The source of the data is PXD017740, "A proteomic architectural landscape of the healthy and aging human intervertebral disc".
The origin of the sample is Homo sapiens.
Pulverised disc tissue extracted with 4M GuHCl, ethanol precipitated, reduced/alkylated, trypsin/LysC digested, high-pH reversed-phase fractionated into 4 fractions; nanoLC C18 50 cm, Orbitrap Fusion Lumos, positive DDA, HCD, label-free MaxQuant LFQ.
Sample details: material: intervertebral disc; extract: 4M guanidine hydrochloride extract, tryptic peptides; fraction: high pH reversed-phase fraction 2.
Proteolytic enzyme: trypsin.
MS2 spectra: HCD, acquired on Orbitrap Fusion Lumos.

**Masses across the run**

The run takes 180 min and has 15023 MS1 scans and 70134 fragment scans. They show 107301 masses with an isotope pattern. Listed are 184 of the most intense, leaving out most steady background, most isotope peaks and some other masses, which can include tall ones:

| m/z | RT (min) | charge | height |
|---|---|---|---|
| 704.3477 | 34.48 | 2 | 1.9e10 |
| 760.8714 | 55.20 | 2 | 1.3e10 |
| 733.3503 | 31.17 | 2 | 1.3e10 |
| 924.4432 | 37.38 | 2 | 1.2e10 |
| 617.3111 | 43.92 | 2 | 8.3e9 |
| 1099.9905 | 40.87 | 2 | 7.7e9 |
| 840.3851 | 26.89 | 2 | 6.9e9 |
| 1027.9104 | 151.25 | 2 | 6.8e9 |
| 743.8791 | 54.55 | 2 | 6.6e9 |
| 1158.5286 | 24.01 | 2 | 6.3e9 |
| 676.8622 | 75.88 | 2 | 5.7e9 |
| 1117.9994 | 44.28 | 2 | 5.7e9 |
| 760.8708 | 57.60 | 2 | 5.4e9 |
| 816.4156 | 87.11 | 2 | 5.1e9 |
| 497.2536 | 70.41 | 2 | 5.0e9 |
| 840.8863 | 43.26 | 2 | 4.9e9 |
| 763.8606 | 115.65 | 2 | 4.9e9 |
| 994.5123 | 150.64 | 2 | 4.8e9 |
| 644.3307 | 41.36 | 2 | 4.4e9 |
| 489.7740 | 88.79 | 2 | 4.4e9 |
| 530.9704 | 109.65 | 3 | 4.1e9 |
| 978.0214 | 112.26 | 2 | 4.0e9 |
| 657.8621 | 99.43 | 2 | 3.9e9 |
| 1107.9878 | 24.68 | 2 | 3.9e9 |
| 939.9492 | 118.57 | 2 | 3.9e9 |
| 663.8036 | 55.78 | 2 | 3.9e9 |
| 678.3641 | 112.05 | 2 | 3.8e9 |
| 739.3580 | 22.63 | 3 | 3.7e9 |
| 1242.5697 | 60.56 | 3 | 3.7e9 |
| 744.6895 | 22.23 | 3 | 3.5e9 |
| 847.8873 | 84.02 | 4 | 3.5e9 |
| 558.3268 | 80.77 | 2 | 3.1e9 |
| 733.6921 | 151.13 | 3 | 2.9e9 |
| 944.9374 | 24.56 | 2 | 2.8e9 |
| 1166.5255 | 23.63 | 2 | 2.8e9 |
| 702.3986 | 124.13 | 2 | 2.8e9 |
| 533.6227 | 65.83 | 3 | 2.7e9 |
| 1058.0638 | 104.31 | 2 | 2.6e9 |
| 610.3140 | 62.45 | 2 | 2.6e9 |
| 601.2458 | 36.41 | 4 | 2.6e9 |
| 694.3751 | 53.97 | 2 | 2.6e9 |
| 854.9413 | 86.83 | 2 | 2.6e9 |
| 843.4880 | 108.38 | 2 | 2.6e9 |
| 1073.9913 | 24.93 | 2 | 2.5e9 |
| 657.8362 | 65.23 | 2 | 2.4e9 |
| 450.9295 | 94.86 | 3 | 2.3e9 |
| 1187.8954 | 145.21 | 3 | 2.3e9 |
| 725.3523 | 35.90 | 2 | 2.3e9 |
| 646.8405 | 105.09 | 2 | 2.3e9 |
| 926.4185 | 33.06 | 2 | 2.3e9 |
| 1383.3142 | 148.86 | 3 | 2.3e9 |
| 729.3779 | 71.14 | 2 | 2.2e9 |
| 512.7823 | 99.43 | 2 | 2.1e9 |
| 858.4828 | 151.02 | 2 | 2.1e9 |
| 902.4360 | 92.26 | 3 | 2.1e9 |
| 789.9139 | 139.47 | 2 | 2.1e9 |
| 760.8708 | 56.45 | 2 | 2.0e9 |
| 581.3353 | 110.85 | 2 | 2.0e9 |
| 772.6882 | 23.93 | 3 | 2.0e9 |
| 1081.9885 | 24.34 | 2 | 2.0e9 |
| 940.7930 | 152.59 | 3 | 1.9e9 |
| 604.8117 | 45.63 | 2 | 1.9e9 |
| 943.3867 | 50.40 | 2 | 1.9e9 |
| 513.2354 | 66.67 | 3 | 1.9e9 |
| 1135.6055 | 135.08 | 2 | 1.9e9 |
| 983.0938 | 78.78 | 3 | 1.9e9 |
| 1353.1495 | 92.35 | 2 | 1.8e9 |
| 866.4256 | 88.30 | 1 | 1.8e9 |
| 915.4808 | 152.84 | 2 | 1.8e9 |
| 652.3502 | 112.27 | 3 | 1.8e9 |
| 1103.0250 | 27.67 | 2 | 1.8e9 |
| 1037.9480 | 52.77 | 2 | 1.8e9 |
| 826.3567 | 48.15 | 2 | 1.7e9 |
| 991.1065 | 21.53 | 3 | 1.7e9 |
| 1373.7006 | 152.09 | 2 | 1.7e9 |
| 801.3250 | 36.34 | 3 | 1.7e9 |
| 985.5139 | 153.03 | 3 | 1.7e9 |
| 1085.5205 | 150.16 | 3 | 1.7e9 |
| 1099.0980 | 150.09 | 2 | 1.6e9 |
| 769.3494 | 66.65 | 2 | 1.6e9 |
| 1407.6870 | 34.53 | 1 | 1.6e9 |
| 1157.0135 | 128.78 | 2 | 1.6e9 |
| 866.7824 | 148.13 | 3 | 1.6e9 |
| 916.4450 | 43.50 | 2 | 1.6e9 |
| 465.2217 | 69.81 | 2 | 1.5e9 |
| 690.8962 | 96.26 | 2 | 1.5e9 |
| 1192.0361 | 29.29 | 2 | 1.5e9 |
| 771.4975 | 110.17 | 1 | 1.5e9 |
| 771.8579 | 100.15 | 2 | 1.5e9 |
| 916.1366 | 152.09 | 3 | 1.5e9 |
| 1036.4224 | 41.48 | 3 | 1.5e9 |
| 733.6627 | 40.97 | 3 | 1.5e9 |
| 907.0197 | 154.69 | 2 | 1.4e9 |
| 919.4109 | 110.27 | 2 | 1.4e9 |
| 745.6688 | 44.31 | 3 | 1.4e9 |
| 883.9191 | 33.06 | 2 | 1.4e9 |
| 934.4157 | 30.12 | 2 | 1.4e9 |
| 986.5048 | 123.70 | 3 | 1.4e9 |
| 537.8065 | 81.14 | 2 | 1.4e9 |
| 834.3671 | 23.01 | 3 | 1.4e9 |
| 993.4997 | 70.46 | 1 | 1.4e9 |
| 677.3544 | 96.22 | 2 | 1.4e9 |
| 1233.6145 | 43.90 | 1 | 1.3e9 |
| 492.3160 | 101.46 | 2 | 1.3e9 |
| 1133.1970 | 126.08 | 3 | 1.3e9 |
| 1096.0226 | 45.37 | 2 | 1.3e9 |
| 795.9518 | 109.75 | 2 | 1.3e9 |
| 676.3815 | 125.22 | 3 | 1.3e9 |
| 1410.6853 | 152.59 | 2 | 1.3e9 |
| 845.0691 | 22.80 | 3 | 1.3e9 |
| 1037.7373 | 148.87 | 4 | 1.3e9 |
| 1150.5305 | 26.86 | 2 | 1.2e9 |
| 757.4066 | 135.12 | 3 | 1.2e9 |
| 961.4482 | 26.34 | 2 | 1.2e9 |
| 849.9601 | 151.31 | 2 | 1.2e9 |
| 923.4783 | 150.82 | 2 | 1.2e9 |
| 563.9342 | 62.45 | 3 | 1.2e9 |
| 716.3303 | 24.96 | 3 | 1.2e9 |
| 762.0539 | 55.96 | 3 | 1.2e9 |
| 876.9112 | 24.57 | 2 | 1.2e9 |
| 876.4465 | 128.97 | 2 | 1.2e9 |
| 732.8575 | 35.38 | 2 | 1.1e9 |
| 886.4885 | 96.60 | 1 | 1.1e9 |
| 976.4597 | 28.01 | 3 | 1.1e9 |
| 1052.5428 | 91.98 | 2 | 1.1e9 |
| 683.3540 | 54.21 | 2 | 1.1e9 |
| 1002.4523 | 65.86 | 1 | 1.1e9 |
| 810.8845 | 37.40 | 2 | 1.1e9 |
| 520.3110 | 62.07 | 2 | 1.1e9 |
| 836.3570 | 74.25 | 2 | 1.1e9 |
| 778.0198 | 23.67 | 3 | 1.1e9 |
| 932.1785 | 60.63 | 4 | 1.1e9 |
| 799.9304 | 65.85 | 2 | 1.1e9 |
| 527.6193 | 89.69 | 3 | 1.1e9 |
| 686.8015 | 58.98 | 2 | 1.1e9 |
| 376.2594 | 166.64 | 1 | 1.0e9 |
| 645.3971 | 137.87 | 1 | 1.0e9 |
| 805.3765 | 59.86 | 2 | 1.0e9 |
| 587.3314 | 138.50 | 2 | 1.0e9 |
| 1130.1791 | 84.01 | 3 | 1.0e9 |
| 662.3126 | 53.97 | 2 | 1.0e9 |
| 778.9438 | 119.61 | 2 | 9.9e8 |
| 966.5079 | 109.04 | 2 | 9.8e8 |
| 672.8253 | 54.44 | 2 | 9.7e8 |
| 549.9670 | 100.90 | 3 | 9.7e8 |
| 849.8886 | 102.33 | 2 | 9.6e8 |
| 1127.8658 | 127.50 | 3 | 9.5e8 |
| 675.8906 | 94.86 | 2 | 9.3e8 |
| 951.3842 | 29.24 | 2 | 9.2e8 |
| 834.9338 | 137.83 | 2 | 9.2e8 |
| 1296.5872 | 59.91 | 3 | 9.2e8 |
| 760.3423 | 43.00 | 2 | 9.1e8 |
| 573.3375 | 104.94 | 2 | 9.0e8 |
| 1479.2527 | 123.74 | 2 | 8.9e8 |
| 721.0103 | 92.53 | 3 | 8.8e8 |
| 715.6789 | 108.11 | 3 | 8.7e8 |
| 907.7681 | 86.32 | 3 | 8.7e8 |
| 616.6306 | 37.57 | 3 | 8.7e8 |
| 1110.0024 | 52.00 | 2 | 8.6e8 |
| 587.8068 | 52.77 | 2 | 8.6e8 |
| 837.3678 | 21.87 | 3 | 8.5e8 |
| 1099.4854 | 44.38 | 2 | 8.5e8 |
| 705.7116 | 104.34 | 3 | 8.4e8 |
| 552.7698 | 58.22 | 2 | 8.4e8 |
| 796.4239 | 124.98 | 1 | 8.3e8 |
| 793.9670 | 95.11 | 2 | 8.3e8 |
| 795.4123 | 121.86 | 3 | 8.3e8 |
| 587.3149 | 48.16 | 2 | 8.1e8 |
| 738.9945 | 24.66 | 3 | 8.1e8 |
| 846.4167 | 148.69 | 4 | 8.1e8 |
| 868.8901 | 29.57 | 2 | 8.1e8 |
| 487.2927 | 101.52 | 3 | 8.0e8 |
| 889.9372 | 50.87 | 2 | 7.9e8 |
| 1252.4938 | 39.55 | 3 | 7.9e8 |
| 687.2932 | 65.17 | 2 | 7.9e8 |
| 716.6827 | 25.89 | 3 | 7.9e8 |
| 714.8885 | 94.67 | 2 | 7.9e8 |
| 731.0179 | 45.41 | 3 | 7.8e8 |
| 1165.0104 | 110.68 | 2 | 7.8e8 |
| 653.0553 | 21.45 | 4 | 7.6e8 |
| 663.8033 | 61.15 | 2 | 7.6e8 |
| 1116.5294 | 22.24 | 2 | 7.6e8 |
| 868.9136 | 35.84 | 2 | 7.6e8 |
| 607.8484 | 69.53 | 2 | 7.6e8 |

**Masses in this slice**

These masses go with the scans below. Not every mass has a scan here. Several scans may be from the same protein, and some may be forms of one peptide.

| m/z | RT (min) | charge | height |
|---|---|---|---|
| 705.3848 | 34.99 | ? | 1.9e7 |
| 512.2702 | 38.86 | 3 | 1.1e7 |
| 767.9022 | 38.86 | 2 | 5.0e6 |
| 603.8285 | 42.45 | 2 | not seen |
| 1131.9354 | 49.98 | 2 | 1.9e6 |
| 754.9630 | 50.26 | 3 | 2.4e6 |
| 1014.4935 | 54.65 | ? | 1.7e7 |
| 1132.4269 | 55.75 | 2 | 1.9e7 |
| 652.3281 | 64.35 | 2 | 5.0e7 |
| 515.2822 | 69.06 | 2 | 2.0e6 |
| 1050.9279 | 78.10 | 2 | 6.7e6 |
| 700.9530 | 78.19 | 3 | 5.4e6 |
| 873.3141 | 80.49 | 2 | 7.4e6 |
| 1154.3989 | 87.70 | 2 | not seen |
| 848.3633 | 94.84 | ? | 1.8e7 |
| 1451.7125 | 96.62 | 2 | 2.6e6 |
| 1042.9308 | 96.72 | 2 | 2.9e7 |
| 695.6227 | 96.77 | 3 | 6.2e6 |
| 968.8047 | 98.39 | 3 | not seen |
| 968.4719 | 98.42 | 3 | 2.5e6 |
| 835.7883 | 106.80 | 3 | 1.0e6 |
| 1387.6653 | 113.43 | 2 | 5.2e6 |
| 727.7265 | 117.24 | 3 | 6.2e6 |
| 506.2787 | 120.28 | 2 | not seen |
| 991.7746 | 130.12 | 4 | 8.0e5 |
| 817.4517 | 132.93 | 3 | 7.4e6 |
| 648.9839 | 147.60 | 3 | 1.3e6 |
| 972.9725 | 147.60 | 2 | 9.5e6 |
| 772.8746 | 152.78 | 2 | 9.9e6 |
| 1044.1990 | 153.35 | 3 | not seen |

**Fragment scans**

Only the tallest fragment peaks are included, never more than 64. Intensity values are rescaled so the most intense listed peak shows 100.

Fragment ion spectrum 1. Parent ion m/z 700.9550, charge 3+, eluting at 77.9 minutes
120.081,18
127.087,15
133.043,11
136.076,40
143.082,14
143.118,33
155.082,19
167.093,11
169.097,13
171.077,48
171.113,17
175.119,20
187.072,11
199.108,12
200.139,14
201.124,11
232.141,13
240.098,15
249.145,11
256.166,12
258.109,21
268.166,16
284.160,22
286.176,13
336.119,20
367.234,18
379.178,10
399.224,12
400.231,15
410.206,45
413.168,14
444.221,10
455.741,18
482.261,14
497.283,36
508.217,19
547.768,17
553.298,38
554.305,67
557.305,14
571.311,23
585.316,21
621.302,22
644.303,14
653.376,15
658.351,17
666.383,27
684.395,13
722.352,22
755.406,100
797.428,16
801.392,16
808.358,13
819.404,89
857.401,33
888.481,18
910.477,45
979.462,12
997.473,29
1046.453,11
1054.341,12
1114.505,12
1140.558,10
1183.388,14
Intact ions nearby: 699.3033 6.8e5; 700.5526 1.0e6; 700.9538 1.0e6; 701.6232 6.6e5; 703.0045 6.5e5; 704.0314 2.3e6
Best candidate: DGYAGEDC(+57.02)GEEVPTIEGM(+15.99)R
ID confidence: very high, 99%
Marked peaks:
755.406 → y7-64
819.404 → y7
410.206 → y7^2
136.076 → Imm-Y
621.302 → y5
722.352 → y6
258.109 → internal AGE
175.119 → y1
336.119 → b3
508.217 → y4
658.351 → y6-64
801.392 → y7-18
240.098 → internal AGE-18
1183.388 → b11
557.305 → y5-64
1054.341 → b10
133.043 → Imm-C(cam)
444.221 → y4-64
379.178 → y3

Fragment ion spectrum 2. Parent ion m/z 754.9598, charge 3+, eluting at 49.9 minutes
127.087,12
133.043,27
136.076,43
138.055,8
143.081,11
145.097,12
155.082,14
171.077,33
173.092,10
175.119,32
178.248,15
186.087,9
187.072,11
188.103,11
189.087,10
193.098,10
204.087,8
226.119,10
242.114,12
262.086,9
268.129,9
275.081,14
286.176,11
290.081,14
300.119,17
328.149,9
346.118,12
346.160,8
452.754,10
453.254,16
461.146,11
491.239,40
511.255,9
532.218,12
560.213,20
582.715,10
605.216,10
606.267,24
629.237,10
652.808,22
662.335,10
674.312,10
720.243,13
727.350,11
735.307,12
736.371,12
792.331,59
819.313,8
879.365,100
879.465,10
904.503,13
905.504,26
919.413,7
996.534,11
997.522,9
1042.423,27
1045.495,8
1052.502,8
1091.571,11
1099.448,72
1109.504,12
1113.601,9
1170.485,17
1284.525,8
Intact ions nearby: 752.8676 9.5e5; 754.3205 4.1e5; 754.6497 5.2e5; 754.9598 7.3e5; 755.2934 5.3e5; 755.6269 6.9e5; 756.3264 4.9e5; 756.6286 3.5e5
Best candidate: C(+57.02)ENGVC(+57.02)VC(+57.02)NAGYSGEDC(+57.02)GVR
ID confidence: very high, 99%
Marked peaks:
879.365 → y8
1099.448 → y10
792.331 → y7
136.076 → Imm-Y
491.239 → y4
175.119 → y1
1042.423 → y9
133.043 → a1
606.267 → y5
560.213 → b5
1170.485 → y11
275.081 → internal C(+57.02)N
290.081 → b2
720.243 → b6
532.218 → a5
346.118 → internal C(+57.02)NA
735.307 → y6
461.146 → b4
187.072 → internal GE
186.087 → internal NA
262.086 → a2
1284.525 → y12
819.313 → b7

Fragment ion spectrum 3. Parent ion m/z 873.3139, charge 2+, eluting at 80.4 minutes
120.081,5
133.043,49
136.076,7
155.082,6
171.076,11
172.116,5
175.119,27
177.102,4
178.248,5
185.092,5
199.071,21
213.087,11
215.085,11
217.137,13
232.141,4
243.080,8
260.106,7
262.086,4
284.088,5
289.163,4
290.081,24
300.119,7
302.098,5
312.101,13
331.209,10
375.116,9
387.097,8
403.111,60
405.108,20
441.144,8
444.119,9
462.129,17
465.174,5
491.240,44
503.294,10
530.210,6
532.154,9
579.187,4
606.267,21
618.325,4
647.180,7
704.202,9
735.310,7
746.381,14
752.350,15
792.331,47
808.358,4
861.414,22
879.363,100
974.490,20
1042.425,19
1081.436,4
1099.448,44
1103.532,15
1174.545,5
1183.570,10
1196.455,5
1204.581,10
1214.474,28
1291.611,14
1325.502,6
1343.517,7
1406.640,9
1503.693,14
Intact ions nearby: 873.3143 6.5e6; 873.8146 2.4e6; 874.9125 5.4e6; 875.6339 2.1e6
Best candidate: C(+39.99)VC(+57.02)EDGYSGEDC(+57.02)GVR
ID confidence: moderate, 75%
Marked peaks:
879.363 → y8
403.111 → b3
133.043 → Imm-C(cam)
792.331 → y7
1099.448 → y10
491.240 → y4
1214.474 → y11
175.119 → y1
290.081 → internal C(+57.02)E
606.267 → y5
405.108 → internal C(+57.02)ED
1042.425 → y9
462.129 → internal C(+57.02)EDG
215.085 → a2
331.209 → y3
532.154 → b4
375.116 → a3
704.202 → b6
243.080 → b2
387.097 → internal C(+57.02)ED-18
735.310 → y6
260.106 → internal VC(+57.02)
136.076 → Imm-Y
647.180 → b5
1343.517 → y12
1325.502 → y12-18
1196.455 → y11-18
284.088 → internal EDG-18
302.098 → internal EDG
1081.436 → y10-18
262.086 → internal C(+57.02)E-28

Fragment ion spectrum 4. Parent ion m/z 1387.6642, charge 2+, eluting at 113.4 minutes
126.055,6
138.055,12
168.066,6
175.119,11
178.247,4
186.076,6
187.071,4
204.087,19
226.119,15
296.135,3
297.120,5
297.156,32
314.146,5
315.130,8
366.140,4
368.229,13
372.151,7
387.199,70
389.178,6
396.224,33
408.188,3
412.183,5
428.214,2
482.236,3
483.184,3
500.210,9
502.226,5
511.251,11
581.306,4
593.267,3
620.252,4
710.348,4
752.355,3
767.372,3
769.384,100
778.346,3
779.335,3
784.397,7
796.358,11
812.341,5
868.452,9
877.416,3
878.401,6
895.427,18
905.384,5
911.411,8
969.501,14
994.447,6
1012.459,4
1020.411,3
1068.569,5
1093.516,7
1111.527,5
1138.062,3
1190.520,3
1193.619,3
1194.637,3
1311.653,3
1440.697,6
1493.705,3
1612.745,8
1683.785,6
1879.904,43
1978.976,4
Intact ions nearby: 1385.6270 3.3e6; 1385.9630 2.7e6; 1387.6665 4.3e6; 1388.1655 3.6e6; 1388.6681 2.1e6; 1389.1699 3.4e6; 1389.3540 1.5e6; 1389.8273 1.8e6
Best candidate: DAQGQPQAVPVAGDENEVTVPGLDPDR
ID confidence: very high, 99%
Marked peaks:
769.384 → y7
387.199 → y3
1879.904 → y18
396.224 → internal PQAV
297.156 → internal PQA
895.427 → b9
226.119 → internal QP
969.501 → y9
175.119 → y1
796.358 → b8
500.210 → b5
868.452 → y8
315.130 → b3
1612.745 → y15
372.151 → b4
1683.785 → y16
878.401 → b9-17
1440.697 → y13
314.146 → internal QGQ
1068.569 → y10
297.120 → b3-18
502.226 → y4
187.071 → b2
1978.976 → y19
877.416 → b9-18
779.335 → b8-17
1311.653 → y12
1138.062 → y22^2
483.184 → b5-17
778.346 → b8-18
752.355 → y7-17

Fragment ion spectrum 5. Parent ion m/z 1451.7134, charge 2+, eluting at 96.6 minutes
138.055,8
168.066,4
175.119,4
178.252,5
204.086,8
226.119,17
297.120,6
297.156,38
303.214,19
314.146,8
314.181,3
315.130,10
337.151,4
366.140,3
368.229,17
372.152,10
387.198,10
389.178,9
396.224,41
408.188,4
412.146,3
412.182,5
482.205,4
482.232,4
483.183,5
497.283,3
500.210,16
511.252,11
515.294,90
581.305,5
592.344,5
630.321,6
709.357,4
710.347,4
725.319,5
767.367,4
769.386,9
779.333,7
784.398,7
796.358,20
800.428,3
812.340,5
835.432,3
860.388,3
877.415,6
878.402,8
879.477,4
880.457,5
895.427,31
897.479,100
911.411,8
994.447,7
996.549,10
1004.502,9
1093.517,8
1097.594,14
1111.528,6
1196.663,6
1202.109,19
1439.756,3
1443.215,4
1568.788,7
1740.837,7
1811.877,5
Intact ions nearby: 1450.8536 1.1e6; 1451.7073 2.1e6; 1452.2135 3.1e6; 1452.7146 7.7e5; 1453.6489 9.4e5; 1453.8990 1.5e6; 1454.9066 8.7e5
Relative to scan 4, this peptide measures about 128.10 Da heavier. The peaks in common include scan 4's b3, b4, b5, b8 and b9. Moved by the same mass: scan 4's y1 to 303.214 (y2 here), y3 to 515.294 (y4 here), y4 to 630.321 (y5 here), y7 to 897.479 (y8 here), y8 to 996.549 (y9 here).
Best candidate: DAQGQPQAVPVAGDENEVTVPGLDPDRK
ID confidence: very high, 99%
Marked peaks:
897.479 → y8
515.294 → y4
396.224 → internal PQAV
297.156 → internal PQA
895.427 → b9
796.358 → b8
1202.109 → y23^2
303.214 → y2
226.119 → internal QP
500.210 → b5
1097.594 → y10
315.130 → b3
372.152 → b4
996.549 → y9
1004.502 → y19^2
314.146 → internal QGQ
878.402 → b9-17
1740.837 → y16
1568.788 → y14
779.333 → b8-17
1196.663 → y11
297.120 → b3-18
630.321 → y5
877.415 → b9-18
1811.877 → y17
880.457 → y8-17
483.183 → b5-17
592.344 → internal PQAVPV
725.319 → b7
1439.756 → y13
497.283 → y4-18
800.428 → y7

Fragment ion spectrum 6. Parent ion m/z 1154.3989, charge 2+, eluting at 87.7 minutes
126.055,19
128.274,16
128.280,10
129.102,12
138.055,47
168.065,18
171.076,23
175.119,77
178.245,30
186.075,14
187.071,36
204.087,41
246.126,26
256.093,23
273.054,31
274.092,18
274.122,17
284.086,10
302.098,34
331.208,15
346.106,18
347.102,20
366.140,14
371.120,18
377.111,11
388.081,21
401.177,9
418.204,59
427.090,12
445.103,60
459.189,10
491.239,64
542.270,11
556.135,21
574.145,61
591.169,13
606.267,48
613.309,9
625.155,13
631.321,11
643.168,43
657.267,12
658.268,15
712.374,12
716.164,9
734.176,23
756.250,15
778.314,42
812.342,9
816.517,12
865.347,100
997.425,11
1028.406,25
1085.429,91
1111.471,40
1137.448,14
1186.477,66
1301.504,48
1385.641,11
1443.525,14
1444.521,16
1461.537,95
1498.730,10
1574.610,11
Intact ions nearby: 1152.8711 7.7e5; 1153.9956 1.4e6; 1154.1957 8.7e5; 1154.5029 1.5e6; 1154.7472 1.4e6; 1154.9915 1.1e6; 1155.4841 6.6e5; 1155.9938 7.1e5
Best candidate: C(+39.99)EDGEC(+57.02)IC(+57.02)DTGYSGDDC(+57.02)GVR
ID confidence: moderate, 75%
Marked peaks:
865.347 → y8
1461.537 → y13
1085.429 → y10
175.119 → y1
1186.477 → y11
491.239 → y4
574.145 → b5
445.103 → b4
1301.504 → y12
606.267 → y5
778.314 → y7
187.071 → internal GE
302.098 → internal EDG
273.054 → b2
246.126 → internal C(+57.02)I-28
1028.406 → y9
734.176 → b6
556.135 → b5-18
388.081 → b3
347.102 → internal GEC(+57.02)
274.122 → internal C(+57.02)I
1444.521 → y13-17
331.208 → y3
1443.525 → y13-18
427.090 → b4-18
1574.610 → y14
377.111 → internal C(+57.02)DT
284.086 → internal EDG-18
716.164 → b6-18

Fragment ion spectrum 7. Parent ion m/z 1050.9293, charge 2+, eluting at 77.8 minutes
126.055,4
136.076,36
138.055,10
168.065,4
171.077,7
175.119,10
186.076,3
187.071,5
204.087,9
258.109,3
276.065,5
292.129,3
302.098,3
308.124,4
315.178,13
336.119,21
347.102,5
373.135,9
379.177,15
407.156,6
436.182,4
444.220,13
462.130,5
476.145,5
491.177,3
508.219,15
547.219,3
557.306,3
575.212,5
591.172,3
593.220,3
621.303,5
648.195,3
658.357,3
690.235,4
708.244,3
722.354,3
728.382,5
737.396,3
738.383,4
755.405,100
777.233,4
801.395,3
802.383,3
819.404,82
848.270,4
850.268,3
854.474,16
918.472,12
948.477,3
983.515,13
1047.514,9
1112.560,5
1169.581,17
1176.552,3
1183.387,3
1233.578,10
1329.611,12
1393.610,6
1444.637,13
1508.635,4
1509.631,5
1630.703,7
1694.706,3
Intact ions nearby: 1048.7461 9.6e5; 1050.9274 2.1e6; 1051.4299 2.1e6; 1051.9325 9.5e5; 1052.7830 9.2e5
Same neutral mass as scan 1, at another charge and at about the same time. Shared peaks include scan 1's b3, b11, y1, y3, y4, y5, y6 and y7.
Best candidate: DGYAGEDC(+57.02)GEEVPTIEGM(+15.99)R
ID confidence: very high, 99%
Marked peaks:
755.405 → y7-64
819.404 → y7
136.076 → Imm-Y
336.119 → b3
1169.581 → y11-64
854.474 → y8-64
508.219 → y4
379.177 → y3
444.220 → y4-64
315.178 → y3-64
983.515 → y9-64
1444.637 → y13-64
918.472 → y8
1329.611 → y12-64
175.119 → y1
1233.578 → y11
373.135 → internal AGED
1047.514 → y9
1630.703 → y15-64
407.156 → b4
1393.610 → y12
575.212 → b6-18
621.303 → y5
187.071 → internal GE
476.145 → internal C(+57.02)GEE
347.102 → internal C(+57.02)GE
276.065 → internal DC(+57.02)
1112.560 → y10-64
1509.631 → y13+i
462.130 → internal GEDC(+57.02)
1508.635 → y13
690.235 → b7-18
308.124 → a3
258.109 → internal AGE
1694.706 → y15
801.395 → y7-18
593.220 → b6
658.357 → y6-64
1176.552 → y10
302.098 → internal GED
708.244 → b7
557.306 → y5-64
1183.387 → b11
292.129 → internal GYA
722.354 → y6
802.383 → y7-17
850.268 → b8-18

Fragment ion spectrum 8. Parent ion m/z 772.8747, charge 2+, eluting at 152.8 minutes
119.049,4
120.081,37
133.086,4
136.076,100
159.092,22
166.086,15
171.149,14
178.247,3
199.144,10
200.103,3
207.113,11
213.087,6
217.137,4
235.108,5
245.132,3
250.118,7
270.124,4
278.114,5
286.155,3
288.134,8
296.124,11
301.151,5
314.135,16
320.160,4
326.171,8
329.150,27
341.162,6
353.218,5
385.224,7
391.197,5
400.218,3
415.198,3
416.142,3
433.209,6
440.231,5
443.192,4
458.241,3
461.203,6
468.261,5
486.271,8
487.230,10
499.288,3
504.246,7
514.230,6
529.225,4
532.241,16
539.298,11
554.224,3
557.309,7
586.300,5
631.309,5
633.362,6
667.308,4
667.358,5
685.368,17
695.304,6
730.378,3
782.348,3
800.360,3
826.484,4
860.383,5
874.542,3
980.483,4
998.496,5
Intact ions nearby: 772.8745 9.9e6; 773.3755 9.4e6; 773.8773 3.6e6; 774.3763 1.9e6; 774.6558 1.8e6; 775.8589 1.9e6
Best candidate: VVWTAQPDTFAYF
ID confidence: very high, 99%
Marked peaks:
136.076 → Imm-Y
120.081 → Imm-F
329.150 → y2
159.092 → Imm-W
685.368 → b6
532.241 → internal PDTFA
314.135 → internal PDT
166.086 → y1
171.149 → a2
539.298 → b5-18
296.124 → internal PDT-18
207.113 → internal AY-28
487.230 → internal WTAQ
199.144 → b2
486.271 → b4
288.134 → internal WT
557.309 → b5
385.224 → b3
213.087 → internal PD
695.304 → internal PDTFAY
461.203 → internal PDTF
860.383 → y7
667.358 → b6-18
235.108 → internal AY
301.151 → internal TAQ
468.261 → b4-18
998.496 → b9
270.124 → internal WT-18
980.483 → b9-18
320.160 → internal TFA
458.241 → internal VWTA
286.155 → internal VW
200.103 → internal AQ

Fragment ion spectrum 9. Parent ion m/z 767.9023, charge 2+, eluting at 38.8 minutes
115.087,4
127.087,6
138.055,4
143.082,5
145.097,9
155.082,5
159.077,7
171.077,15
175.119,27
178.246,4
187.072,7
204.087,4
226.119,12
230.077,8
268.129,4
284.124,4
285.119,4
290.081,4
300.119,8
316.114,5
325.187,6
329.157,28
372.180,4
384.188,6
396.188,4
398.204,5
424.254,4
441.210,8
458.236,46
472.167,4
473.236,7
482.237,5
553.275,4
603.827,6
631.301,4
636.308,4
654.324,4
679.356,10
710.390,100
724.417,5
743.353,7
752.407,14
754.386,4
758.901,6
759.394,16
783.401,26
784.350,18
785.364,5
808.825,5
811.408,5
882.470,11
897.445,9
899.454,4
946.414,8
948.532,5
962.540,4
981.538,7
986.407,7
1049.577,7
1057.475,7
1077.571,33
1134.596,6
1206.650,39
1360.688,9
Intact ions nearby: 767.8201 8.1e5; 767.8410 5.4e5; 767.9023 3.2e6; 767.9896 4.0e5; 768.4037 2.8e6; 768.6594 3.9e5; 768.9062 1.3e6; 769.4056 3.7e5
Best candidate: DGRPQVVPVEGPER
ID confidence: very high, 99%
Marked peaks:
710.390 → y13^2
458.236 → y4
1206.650 → y11
1077.571 → b10
329.157 → b3
175.119 → y1
783.401 → y7
759.394 → prec-17^2
752.407 → b7
226.119 → internal PQ
882.470 → y8
1360.688 → b13
441.210 → y4-17
1049.577 → a10
187.072 → internal EG
981.538 → y9
159.077 → internal EG-28
1134.596 → b11
758.901 → prec-18^2
384.188 → y3-17
325.187 → internal PQV
127.087 → internal GP-28
603.827 → y11^2
155.082 → internal GP
948.532 → b9
636.308 → b6-17
284.124 → internal EGP
424.254 → internal PQVV

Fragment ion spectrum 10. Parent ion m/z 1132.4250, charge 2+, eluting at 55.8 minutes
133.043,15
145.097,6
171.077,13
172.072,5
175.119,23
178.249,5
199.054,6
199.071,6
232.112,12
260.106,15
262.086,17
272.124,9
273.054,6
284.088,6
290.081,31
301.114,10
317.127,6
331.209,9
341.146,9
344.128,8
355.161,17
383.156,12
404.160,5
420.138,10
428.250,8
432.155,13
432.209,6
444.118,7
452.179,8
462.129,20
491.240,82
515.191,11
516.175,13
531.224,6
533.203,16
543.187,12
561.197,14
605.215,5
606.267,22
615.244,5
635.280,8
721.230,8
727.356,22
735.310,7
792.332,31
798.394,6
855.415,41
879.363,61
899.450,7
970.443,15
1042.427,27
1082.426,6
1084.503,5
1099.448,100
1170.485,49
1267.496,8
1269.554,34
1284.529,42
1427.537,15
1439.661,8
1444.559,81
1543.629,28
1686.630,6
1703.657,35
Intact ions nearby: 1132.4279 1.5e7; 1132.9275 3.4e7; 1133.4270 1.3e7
Against scan 2, the neutral mass is about 0.98 Da heavier. The peaks in common include scan 2's y5, y6, y7, y8, y9, y10, y11 and y12. Moved by the same mass: that scan's b4 to 462.129, b5 to 561.197, b6 to 721.230.
Best candidate: C(+57.02)EN(+0.98)GVC(+57.02)VC(+57.02)NAGYSGEDC(+57.02)GVR
ID confidence: very high, 98%
Marked peaks:
1099.448 → y10
491.240 → y4
1444.559 → y13
879.363 → y8
1170.485 → y11
1284.529 → y12
1703.657 → y15
792.332 → y7
290.081 → b2
1543.629 → y14
1042.427 → y9
175.119 → y1
606.267 → y5
462.129 → b4
262.086 → a2
533.203 → a5
260.106 → internal VC(+57.02)
1427.537 → y13-17
133.043 → a1
561.197 → b5
432.155 → internal N(+0.98)GVC(+57.02)
232.112 → internal VC(+57.02)-28
543.187 → b5-18
420.138 → internal C(+57.02)VC(+57.02)
331.209 → y3
272.124 → internal N(+0.98)GV
721.230 → b6
1267.496 → y12-17
444.118 → b4-18
735.310 → y6
1686.630 → y15-17
317.127 → internal GVC(+57.02)
1082.426 → y10-17

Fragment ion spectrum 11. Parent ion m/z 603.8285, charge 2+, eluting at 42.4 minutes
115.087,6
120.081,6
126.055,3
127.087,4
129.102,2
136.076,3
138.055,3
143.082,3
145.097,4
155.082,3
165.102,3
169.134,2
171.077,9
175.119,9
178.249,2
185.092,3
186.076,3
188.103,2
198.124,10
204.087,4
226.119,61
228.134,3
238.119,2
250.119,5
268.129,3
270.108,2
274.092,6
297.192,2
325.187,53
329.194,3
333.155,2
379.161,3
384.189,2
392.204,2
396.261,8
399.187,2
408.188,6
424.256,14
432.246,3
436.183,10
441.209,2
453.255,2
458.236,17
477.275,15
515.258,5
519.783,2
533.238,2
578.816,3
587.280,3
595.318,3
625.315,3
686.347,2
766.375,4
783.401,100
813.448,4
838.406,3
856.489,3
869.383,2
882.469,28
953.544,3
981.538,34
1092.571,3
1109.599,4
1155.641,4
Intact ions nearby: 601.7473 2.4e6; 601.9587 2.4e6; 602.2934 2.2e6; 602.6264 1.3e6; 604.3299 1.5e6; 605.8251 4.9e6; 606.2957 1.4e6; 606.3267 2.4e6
Relative to scan 9, the neutral mass is about 328.15 Da lighter. Recurring here: that scan's y1, y4, y7, y8 and y9. Shifted by that mass: that scan's b7 to 424.256 (b4 here).
Best candidate: PQVVPVEGPER
ID confidence: very high, 99%
Marked peaks:
783.401 → y7
226.119 → b2
325.187 → b3
981.538 → y9
882.469 → y8
458.236 → y4
424.256 → b4
198.124 → a2
175.119 → y1
396.261 → a4
1109.599 → y10
766.375 → y7-17
127.087 → internal GP-28
228.134 → internal QV
587.280 → y5
155.082 → internal GP
1092.571 → y10-17
595.318 → prec-17^2
392.204 → y7^2
686.347 → y6
297.192 → a3
441.209 → y4-17
384.189 → y3-17

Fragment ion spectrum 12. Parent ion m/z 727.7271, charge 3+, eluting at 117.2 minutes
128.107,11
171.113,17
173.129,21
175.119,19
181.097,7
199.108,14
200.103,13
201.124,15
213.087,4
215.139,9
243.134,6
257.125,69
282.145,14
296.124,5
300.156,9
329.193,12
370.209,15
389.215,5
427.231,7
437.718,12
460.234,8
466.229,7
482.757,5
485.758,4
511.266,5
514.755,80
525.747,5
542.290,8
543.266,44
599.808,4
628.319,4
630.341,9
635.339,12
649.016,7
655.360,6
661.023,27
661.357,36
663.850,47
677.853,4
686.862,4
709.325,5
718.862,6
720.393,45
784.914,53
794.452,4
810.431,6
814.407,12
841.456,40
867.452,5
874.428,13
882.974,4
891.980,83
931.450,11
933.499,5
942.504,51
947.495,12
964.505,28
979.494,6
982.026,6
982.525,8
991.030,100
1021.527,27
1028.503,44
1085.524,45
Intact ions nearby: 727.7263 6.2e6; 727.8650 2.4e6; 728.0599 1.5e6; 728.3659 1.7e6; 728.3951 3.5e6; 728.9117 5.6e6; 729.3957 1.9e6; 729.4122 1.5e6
Best candidate: VTPTTLELGWLRPQAEVDR
ID confidence: very high, 99%
Marked peaks:
991.030 → y17^2
891.980 → y15^2
784.914 → y13^2
942.504 → y16^2
663.850 → y11^2
720.393 → y12^2
841.456 → y14^2
661.357 → y17^3+i
661.023 → y17^3
173.129 → a2
175.119 → y1
171.113 → internal LG
201.124 → b2
282.145 → internal TPT-18
199.108 → internal TP
200.103 → internal QA
635.339 → y10^2
814.407 → y7
300.156 → internal TPT
215.139 → internal TL
982.525 → y17-17^2
181.097 → internal TP-18
243.134 → internal LE
982.026 → y17-18^2
933.499 → y16-18^2
389.215 → y3
882.974 → y15-18^2
485.758 → y8^2

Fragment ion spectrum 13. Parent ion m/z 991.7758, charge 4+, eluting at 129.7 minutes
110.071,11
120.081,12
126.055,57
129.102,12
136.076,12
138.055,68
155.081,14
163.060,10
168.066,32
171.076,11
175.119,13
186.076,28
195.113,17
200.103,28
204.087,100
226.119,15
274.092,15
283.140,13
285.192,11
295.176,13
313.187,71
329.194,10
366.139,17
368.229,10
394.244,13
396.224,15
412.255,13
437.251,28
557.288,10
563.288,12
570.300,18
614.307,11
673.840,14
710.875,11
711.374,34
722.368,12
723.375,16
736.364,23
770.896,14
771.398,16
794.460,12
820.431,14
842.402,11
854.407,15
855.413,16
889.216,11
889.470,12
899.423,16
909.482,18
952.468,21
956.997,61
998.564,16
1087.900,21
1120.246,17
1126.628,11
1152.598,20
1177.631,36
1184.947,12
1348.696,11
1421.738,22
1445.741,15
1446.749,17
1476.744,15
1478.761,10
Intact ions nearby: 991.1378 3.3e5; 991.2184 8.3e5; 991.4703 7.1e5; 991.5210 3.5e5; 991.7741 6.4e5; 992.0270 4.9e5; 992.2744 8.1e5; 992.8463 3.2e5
Best candidate: QALVPPPPPGTPYELSLHGVPPGGKPSDPIIYQGIMDK isolated at M+1
ID confidence: low, 60%
Marked peaks:
313.187 → b3
956.997 → y18^2
1177.631 → y10
437.251 → internal PPGGK
200.103 → b2
855.413 → y7+i
1445.741 → y27-18^2
854.407 → y7
1476.744 → y13
394.244 → b4-18
295.176 → b3-18
412.255 → b4
136.076 → Imm-Y
563.288 → y5
129.102 → y1-18
110.071 → Imm-H
285.192 → a3

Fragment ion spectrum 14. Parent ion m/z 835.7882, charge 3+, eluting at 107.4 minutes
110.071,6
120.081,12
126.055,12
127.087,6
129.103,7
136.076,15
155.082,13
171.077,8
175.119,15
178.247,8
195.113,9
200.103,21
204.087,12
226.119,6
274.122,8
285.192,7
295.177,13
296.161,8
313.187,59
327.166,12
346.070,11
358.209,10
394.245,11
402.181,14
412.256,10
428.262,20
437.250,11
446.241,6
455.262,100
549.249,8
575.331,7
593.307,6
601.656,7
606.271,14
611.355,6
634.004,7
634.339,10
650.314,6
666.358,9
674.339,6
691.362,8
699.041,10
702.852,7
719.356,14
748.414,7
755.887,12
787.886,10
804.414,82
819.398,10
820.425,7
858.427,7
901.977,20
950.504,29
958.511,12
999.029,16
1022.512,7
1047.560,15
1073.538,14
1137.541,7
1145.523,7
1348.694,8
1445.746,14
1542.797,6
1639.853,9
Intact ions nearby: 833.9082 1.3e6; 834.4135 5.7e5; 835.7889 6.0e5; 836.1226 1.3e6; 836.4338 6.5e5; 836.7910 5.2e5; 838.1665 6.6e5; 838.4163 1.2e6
Best candidate: QALVPPPPPGTPYELSLHGVPPGGK
ID confidence: high, 90%
Marked peaks:
455.262 → y5
313.187 → b3
950.504 → y19^2
200.103 → b2
901.977 → y18^2
999.029 → y20^2
136.076 → Imm-Y
1047.560 → y21^2
155.082 → internal PG
295.177 → b3-18
394.245 → b4-18
358.209 → y4
412.256 → b4
195.113 → internal PP
296.161 → b3-17
748.414 → y8
285.192 → a3
129.103 → y1-18
110.071 → Imm-H
611.355 → y7
446.241 → internal PPPPG
127.087 → internal PG-28

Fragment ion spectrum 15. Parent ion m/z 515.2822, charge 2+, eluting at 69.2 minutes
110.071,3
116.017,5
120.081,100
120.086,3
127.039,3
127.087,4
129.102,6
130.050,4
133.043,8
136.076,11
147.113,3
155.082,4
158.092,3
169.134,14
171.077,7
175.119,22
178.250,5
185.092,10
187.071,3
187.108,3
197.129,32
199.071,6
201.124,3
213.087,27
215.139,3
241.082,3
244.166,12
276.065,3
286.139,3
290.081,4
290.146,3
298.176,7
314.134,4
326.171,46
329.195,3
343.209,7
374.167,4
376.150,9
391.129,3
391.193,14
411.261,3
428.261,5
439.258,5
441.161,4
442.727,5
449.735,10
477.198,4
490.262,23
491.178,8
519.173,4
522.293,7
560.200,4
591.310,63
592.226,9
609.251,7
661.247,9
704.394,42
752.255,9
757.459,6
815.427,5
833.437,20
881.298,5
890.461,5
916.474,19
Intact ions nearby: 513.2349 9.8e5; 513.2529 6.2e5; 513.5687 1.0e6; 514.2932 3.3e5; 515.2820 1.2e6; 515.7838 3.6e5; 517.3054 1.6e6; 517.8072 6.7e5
Best candidate: (+26.02)-LGELTVTDR
ID confidence: high, 85%
Marked peaks:
591.310 → y5
326.171 → b3
704.394 → y6
197.129 → b2
490.262 → y4
175.119 → y1
833.437 → y7
169.134 → a2
391.193 → y3
298.176 → a3
522.293 → b5-18
890.461 → y8
815.427 → y7-18
439.258 → b4
374.167 → y3-17
215.139 → internal LT
201.124 → internal TV
290.146 → y2
158.092 → y1-17
187.071 → internal GE
411.261 → a4

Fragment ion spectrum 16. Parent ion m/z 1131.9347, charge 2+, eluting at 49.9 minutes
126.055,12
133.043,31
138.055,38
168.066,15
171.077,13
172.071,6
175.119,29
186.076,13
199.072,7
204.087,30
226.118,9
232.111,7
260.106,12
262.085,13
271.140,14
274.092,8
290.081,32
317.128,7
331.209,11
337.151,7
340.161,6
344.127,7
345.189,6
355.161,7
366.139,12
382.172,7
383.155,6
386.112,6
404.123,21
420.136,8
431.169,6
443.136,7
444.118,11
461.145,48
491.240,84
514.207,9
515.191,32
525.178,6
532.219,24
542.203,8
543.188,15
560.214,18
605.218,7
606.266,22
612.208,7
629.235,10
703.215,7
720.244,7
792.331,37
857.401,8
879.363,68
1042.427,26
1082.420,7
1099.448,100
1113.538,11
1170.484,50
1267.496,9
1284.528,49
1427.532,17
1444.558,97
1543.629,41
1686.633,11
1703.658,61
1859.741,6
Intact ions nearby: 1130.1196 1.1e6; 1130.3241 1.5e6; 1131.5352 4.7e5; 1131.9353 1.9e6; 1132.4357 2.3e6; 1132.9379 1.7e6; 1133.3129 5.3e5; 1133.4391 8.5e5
The same neutral mass as scan 2, at another charge and at about the same time. Shared peaks include scan 2's y4, y5, y7, y8, y9, y10, y11 and y12.
Best candidate: C(+57.02)ENGVC(+57.02)VC(+57.02)NAGYSGEDC(+57.02)GVR
ID confidence: very high, 99%
Marked peaks:
1099.448 → y10
1444.558 → y13
491.240 → y4
879.363 → y8
1703.658 → y15
1170.484 → y11
1284.528 → y12
461.145 → b4
1543.629 → y14
792.331 → y7
290.081 → b2
133.043 → a1
175.119 → y1
1042.427 → y9
532.219 → a5
606.266 → y5
404.123 → b3
560.214 → b5
1427.532 → y13-17
543.188 → b5-17
271.140 → internal NGV
262.085 → a2
260.106 → internal VC(+57.02)
1686.633 → y15-17
331.209 → y3
444.118 → b4-17
1267.496 → y12-17
420.136 → internal C(+57.02)VC(+57.02)
542.203 → b5-18
232.111 → internal VC(+57.02)-28
720.244 → b6
317.128 → internal GVC(+57.02)
1082.420 → y10-17
703.215 → b6-17
443.136 → b4-18
1859.741 → y17
172.071 → internal NG
431.169 → internal NGVC(+57.02)
386.112 → b3-18

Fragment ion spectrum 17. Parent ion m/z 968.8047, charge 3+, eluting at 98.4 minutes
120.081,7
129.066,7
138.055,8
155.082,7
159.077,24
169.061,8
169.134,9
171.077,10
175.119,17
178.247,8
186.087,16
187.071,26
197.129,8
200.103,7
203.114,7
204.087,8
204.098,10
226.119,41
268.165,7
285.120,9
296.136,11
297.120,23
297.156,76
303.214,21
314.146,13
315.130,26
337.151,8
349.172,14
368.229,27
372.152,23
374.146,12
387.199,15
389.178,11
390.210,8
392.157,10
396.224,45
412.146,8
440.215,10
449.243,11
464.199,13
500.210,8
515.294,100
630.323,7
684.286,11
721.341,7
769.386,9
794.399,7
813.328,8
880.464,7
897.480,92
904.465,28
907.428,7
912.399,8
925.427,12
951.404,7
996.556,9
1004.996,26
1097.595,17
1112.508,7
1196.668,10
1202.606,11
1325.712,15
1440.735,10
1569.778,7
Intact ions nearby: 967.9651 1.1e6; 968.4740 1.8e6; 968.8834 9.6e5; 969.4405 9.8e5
Best candidate: DAQGQPQAVPVAGDEN(+0.98)EVTVPGLDPDRK isolated at M+1
ID confidence: high, 90%
Marked peaks:
515.294 → y4
897.480 → y8
297.156 → internal PQA
396.224 → internal PQAV
226.119 → internal QP
1004.996 → y19^2
187.071 → b2
315.130 → b3
159.077 → a2
297.120 → b3-18
372.152 → b4
303.214 → y2
1097.595 → y10
186.087 → internal QG
1325.712 → y12
314.146 → internal QGQ
449.243 → y8^2
1202.606 → y23^2
1440.735 → y13
1196.668 → y11
440.215 → internal PVAGD
169.134 → internal VP-28
996.556 → y9
197.129 → internal VP
169.061 → b2-18
500.210 → b5
200.103 → internal AQ
630.323 → y5
129.066 → internal AG
155.082 → internal PG
268.165 → internal AVP
1569.778 → y14

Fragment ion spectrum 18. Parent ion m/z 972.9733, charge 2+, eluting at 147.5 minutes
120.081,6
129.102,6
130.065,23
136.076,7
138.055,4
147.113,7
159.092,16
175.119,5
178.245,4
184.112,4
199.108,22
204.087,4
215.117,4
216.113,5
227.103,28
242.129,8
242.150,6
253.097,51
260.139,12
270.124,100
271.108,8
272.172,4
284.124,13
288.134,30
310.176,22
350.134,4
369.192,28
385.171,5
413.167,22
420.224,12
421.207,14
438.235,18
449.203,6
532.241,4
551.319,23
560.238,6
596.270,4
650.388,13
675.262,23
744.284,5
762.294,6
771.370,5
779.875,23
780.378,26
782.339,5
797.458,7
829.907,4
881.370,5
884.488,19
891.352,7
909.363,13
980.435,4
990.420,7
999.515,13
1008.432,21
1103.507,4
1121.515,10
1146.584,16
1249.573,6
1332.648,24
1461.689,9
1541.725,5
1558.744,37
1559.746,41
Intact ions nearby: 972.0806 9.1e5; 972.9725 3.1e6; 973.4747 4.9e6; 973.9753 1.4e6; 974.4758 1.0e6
Best candidate: WTVPEGEFDSFVIQYK
ID confidence: very high, 99%
Marked peaks:
270.124 → b2-18
1559.746 → y13+i
1558.744 → y13
288.134 → b2
369.192 → b3-18
227.103 → internal PE
780.378 → y13^2+i
1332.648 → y11
675.262 → internal PEGEFD
551.319 → y4
779.875 → y13^2
199.108 → internal PE-28
310.176 → y2
413.167 → internal PEGE
884.488 → y7
438.235 → y3
159.092 → Imm-W
1146.584 → y9
421.207 → y3-17
650.388 → y5
999.515 → y8
284.124 → internal PEG
420.224 → y3-18
260.139 → a2
1461.689 → y12
136.076 → Imm-Y
147.113 → y1
797.458 → y6
560.238 → internal PEGEF
129.102 → y1-18
449.203 → internal DSFV
120.081 → Imm-F
242.150 → internal IQ
1541.725 → y13-17
350.134 → internal FDS

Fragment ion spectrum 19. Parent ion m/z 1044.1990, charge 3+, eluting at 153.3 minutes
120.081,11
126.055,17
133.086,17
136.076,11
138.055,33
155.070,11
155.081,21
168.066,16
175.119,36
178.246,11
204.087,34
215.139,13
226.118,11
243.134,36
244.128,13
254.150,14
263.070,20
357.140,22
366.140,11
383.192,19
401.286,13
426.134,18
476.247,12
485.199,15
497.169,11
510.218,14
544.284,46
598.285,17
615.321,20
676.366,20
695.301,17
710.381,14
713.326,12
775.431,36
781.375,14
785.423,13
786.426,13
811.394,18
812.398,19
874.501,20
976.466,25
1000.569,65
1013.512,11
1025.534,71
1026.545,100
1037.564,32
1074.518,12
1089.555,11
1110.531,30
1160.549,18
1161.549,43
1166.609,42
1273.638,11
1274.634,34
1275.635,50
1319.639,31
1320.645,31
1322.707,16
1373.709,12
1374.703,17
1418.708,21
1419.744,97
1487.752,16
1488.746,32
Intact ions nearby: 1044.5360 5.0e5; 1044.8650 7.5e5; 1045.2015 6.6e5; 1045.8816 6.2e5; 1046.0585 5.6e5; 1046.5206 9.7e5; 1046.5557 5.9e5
Best candidate: LEVPPEADGTLLTDLM(+15.99)PGVEYVVTVTAER
ID confidence: high, 90%
Marked peaks:
1419.744 → y13
1166.609 → y10
175.119 → y1
775.431 → y7
243.134 → b2
1037.564 → y9
676.366 → y6
874.501 → y8
383.192 → internal PGVE
1322.707 → y12
254.150 → internal PGV
510.218 → internal PPEAD
710.381 → y13^2
215.139 → a2
476.247 → y4
136.076 → Imm-Y

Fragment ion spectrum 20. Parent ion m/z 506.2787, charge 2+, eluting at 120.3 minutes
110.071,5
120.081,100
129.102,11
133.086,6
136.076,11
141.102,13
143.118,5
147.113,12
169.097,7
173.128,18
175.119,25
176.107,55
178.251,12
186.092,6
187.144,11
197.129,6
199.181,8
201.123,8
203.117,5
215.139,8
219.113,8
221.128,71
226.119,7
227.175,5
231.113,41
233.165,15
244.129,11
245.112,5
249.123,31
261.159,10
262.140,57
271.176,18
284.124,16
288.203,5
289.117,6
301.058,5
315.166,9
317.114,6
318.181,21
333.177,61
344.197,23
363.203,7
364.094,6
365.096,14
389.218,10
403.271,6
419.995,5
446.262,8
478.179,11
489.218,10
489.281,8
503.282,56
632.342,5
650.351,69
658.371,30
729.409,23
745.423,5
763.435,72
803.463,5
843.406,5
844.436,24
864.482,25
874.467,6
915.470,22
Best candidate: FTLFGIAN(+0.98)K
ID confidence: very high, 99%
Marked peaks:
120.081 → Imm-F
763.435 → y7
221.128 → a2
650.351 → y6
333.177 → y3
262.140 → y2
503.282 → y5
231.113 → b2-18
249.123 → b2
864.482 → y8
344.197 → b3-18
318.181 → internal LFG
233.165 → internal LF-28
147.113 → y1
244.129 → y2-18
187.144 → internal TL-28
129.102 → y1-18
389.218 → internal FGIA
261.159 → internal LF
315.166 → y3-18
215.139 → internal TL
446.262 → y4
197.129 → internal TL-18
245.112 → y2-17

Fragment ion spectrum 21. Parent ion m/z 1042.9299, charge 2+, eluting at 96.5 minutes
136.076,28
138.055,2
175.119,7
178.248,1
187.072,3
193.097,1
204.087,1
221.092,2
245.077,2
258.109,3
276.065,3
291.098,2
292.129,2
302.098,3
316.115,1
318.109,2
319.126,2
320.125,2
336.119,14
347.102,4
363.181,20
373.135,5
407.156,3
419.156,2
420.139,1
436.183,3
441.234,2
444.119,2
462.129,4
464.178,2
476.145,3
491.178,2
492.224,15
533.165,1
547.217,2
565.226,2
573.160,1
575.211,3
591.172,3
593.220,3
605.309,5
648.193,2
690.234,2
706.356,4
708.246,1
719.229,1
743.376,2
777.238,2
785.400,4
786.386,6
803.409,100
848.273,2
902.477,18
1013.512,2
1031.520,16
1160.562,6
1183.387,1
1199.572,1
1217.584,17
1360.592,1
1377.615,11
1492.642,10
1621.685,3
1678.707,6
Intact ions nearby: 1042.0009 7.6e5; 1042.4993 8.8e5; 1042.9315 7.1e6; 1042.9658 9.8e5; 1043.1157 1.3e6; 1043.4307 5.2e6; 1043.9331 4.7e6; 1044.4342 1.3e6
Against scan 1, the neutral mass is about 16.00 Da lighter. Shared peaks include that scan's b3, b11 and y1. Moved by the same mass: scan 1's y3 to 363.181, y4 to 492.224, y5 to 605.309, y6 to 706.356, y7 to 803.409.
Best candidate: DGYAGEDC(+57.02)GEEVPTIEGMR
ID confidence: very high, 99%
Marked peaks:
803.409 → y7
136.076 → Imm-Y
363.181 → y3
902.477 → y8
1217.584 → y11
1031.520 → y9
492.224 → y4
336.119 → b3
1377.615 → y12
1492.642 → y13
175.119 → y1
1678.707 → y15
786.386 → y7-17
1160.562 → y10
373.135 → internal AGED
605.309 → y5
347.102 → internal C(+57.02)GE
785.400 → y7-18
462.129 → internal GEDC(+57.02)
706.356 → y6
187.072 → internal GE
575.211 → b6-18
407.156 → b4
276.065 → internal DC(+57.02)
302.098 → internal GED
476.145 → internal C(+57.02)GEE
1621.685 → y14
436.183 → a5
593.220 → b6
258.109 → internal AGE
690.234 → b7-18
441.234 → internal PTIE
1013.512 → y9-18
565.226 → a6
318.109 → b3-18
464.178 → b5
245.077 → internal ED
292.129 → internal GYA
221.092 → internal GY
316.115 → internal GEE
1360.592 → y12-17
708.246 → b7
1199.572 → y11-18
193.097 → internal GY-28
1183.387 → b11

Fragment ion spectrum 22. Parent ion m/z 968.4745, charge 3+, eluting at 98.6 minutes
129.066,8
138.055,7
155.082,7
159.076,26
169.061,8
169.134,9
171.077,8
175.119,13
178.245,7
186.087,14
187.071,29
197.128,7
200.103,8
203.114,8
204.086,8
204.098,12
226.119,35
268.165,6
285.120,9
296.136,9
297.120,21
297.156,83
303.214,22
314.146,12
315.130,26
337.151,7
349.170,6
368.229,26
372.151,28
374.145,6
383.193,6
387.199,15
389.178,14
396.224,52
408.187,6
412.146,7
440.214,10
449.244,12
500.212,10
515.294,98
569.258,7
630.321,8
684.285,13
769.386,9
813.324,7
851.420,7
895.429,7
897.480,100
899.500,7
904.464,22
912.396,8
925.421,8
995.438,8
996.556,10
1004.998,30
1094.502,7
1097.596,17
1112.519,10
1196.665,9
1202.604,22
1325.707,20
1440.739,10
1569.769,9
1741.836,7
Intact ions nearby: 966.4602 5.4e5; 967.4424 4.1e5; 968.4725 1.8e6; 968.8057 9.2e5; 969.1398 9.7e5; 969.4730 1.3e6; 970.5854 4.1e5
Relative to scan 5, this peptide measures about 0.99 Da heavier. The peaks in common include scan 5's b9, y2, y4, y5, y8, y9, y10 and y11. Moved by the same mass, divided by the ion's charge: scan 5's y13 to 1440.739, y14 to 1569.769, y16 to 1741.836, y19^2 to 1004.998, y23^2 to 1202.604.
Best candidate: DAQGQPQAVPVAGDEN(+0.98)EVTVPGLDPDRK
ID confidence: very high, 99%
Marked peaks:
897.480 → y8
515.294 → y4
297.156 → internal PQA
396.224 → internal PQAV
226.119 → internal QP
1004.998 → y19^2
187.071 → b2
372.151 → b4
315.130 → b3
159.076 → a2
1202.604 → y23^2
303.214 → y2
297.120 → b3-18
1325.707 → y12
1097.596 → y10
186.087 → internal QG
314.146 → internal QGQ
449.244 → y8^2
440.214 → internal PVAGD
500.212 → b5
1440.739 → y13
996.556 → y9
1196.665 → y11
169.134 → internal VP-28
1569.769 → y14
129.066 → internal AG
200.103 → internal AQ
169.061 → b2-18
630.321 → y5
895.429 → b9
1741.836 → y16
569.258 → internal PVAGDE
197.128 → internal VP
155.082 → internal PG
268.165 → internal AVP
383.193 → internal PGLD

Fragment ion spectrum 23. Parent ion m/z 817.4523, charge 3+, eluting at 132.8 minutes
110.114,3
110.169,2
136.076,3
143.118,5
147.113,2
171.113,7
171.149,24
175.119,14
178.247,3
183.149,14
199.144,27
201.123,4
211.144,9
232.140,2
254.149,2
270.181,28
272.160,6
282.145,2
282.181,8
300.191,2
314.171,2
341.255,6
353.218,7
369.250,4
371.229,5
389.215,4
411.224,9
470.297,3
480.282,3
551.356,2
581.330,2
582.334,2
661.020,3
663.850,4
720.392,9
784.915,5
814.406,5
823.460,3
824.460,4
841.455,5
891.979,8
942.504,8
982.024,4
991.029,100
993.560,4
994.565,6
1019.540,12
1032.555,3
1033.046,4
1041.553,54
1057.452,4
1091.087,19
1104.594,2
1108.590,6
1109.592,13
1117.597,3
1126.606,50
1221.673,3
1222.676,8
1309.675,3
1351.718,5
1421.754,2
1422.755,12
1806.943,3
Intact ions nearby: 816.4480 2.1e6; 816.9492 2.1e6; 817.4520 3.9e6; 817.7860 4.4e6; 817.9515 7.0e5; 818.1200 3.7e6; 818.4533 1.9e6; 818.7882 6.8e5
Against scan 12, this peptide measures about 269.18 Da heavier. Recurring here: scan 12's y7, y11^2, y12^2, y13^2, y14^2, y15^2, y16^2 and y17^2. Moved by the same mass: that scan's b2 to 470.297 (b5 here).
Best candidate: VVAVTPTTLELGWLRPQAEVDR
ID confidence: very high, 99%
Marked peaks:
991.029 → y17^2
1041.553 → y18^2
1126.606 → y20^2
270.181 → b3
199.144 → b2
171.149 → a2
1091.087 → y19^2
175.119 → y1
1422.755 → y12-17
720.392 → y12^2
942.504 → y16^2
891.979 → y15^2
171.113 → internal VA
341.255 → a4
272.160 → internal AVT
784.915 → y13^2
371.229 → internal VAVT
814.406 → y7
841.455 → y14^2
143.118 → internal VA-28
1033.046 → y18-17^2
201.123 → internal VT
369.250 → b4
663.850 → y11^2
982.024 → y17-18^2
993.560 → b10-18
389.215 → y3
1309.675 → y11-17
470.297 → b5
1032.555 → y18-18^2
1117.597 → y20-18^2
254.149 → internal AVT-18
1421.754 → y12-18

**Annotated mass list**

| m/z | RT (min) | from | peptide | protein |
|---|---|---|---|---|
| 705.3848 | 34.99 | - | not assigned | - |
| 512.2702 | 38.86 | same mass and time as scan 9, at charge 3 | DGRPQVVPVEGPER | TNXB |
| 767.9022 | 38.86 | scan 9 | DGRPQVVPVEGPER | TNXB |
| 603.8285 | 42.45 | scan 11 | PQVVPVEGPER | TNXB |
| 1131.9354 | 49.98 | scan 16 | C(+57.02)ENGVC(+57.02)VC(+57.02)NAGYSGEDC(+57.02)GVR | TNXB |
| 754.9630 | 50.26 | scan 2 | C(+57.02)ENGVC(+57.02)VC(+57.02)NAGYSGEDC(+57.02)GVR | TNXB |
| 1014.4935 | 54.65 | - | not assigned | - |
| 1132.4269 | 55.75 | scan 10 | C(+57.02)EN(+0.98)GVC(+57.02)VC(+57.02)NAGYSGEDC(+57.02)GVR | TNXB |
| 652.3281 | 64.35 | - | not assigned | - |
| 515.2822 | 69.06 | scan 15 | (+26.02)-LGELTVTDR | TNXB |
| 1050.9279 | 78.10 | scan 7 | DGYAGEDC(+57.02)GEEVPTIEGM(+15.99)R | TNXB |
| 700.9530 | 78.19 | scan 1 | DGYAGEDC(+57.02)GEEVPTIEGM(+15.99)R | TNXB |
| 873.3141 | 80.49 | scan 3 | C(+39.99)VC(+57.02)EDGYSGEDC(+57.02)GVR (uncertain) | TNXB, if the peptide is right |
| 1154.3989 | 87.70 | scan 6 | C(+39.99)EDGEC(+57.02)IC(+57.02)DTGYSGDDC(+57.02)GVR (uncertain) | TNXB, if the peptide is right |
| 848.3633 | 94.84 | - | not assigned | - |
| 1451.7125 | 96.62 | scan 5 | DAQGQPQAVPVAGDENEVTVPGLDPDRK | TNXB |
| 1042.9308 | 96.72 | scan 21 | DGYAGEDC(+57.02)GEEVPTIEGMR | TNXB |
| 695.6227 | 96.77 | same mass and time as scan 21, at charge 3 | DGYAGEDC(+57.02)GEEVPTIEGMR | TNXB |
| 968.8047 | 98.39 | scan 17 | DAQGQPQAVPVAGDEN(+0.98)EVTVPGLDPDRK isolated at M+1 | TNXB |
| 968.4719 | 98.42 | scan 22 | DAQGQPQAVPVAGDEN(+0.98)EVTVPGLDPDRK | TNXB |
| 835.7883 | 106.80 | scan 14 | QALVPPPPPGTPYELSLHGVPPGGK | TNXB |
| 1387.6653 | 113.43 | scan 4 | DAQGQPQAVPVAGDENEVTVPGLDPDR | TNXB |
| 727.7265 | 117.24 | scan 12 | VTPTTLELGWLRPQAEVDR | TNXB |
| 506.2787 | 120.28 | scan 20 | FTLFGIAN(+0.98)K | TNXB |
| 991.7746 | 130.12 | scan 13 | QALVPPPPPGTPYELSLHGVPPGGKPSDPIIYQGIMDK isolated at M+1 (uncertain) | TNXB, if the peptide is right |
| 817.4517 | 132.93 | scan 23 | VVAVTPTTLELGWLRPQAEVDR | TNXB |
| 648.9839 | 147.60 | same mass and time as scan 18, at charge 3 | WTVPEGEFDSFVIQYK | TNXB |
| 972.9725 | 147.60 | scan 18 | WTVPEGEFDSFVIQYK | TNXB |
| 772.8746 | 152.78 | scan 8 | VVWTAQPDTFAYF | TNXB |
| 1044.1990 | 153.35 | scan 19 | LEVPPEADGTLLTDLM(+15.99)PGVEYVVTVTAER | TNXB |

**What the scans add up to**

- Scans 1, 2, 4, 5, 7, 8, 9, 10, 11, 12, 14, 15, 16, 17, 18, 19, 20, 21, 22 and 23: 14 peptides of Tenascin-X (TNXB, P22105). These scans cover residues 445-464, 738-756, 848-869, 884-912, 979-991, 1014-1038, 1065-1073, 1082-1097, 1197-1210, 1225-1233 and 1297-1324 of its 4244 residues. Scans 3, 6 and 13 may belong here too.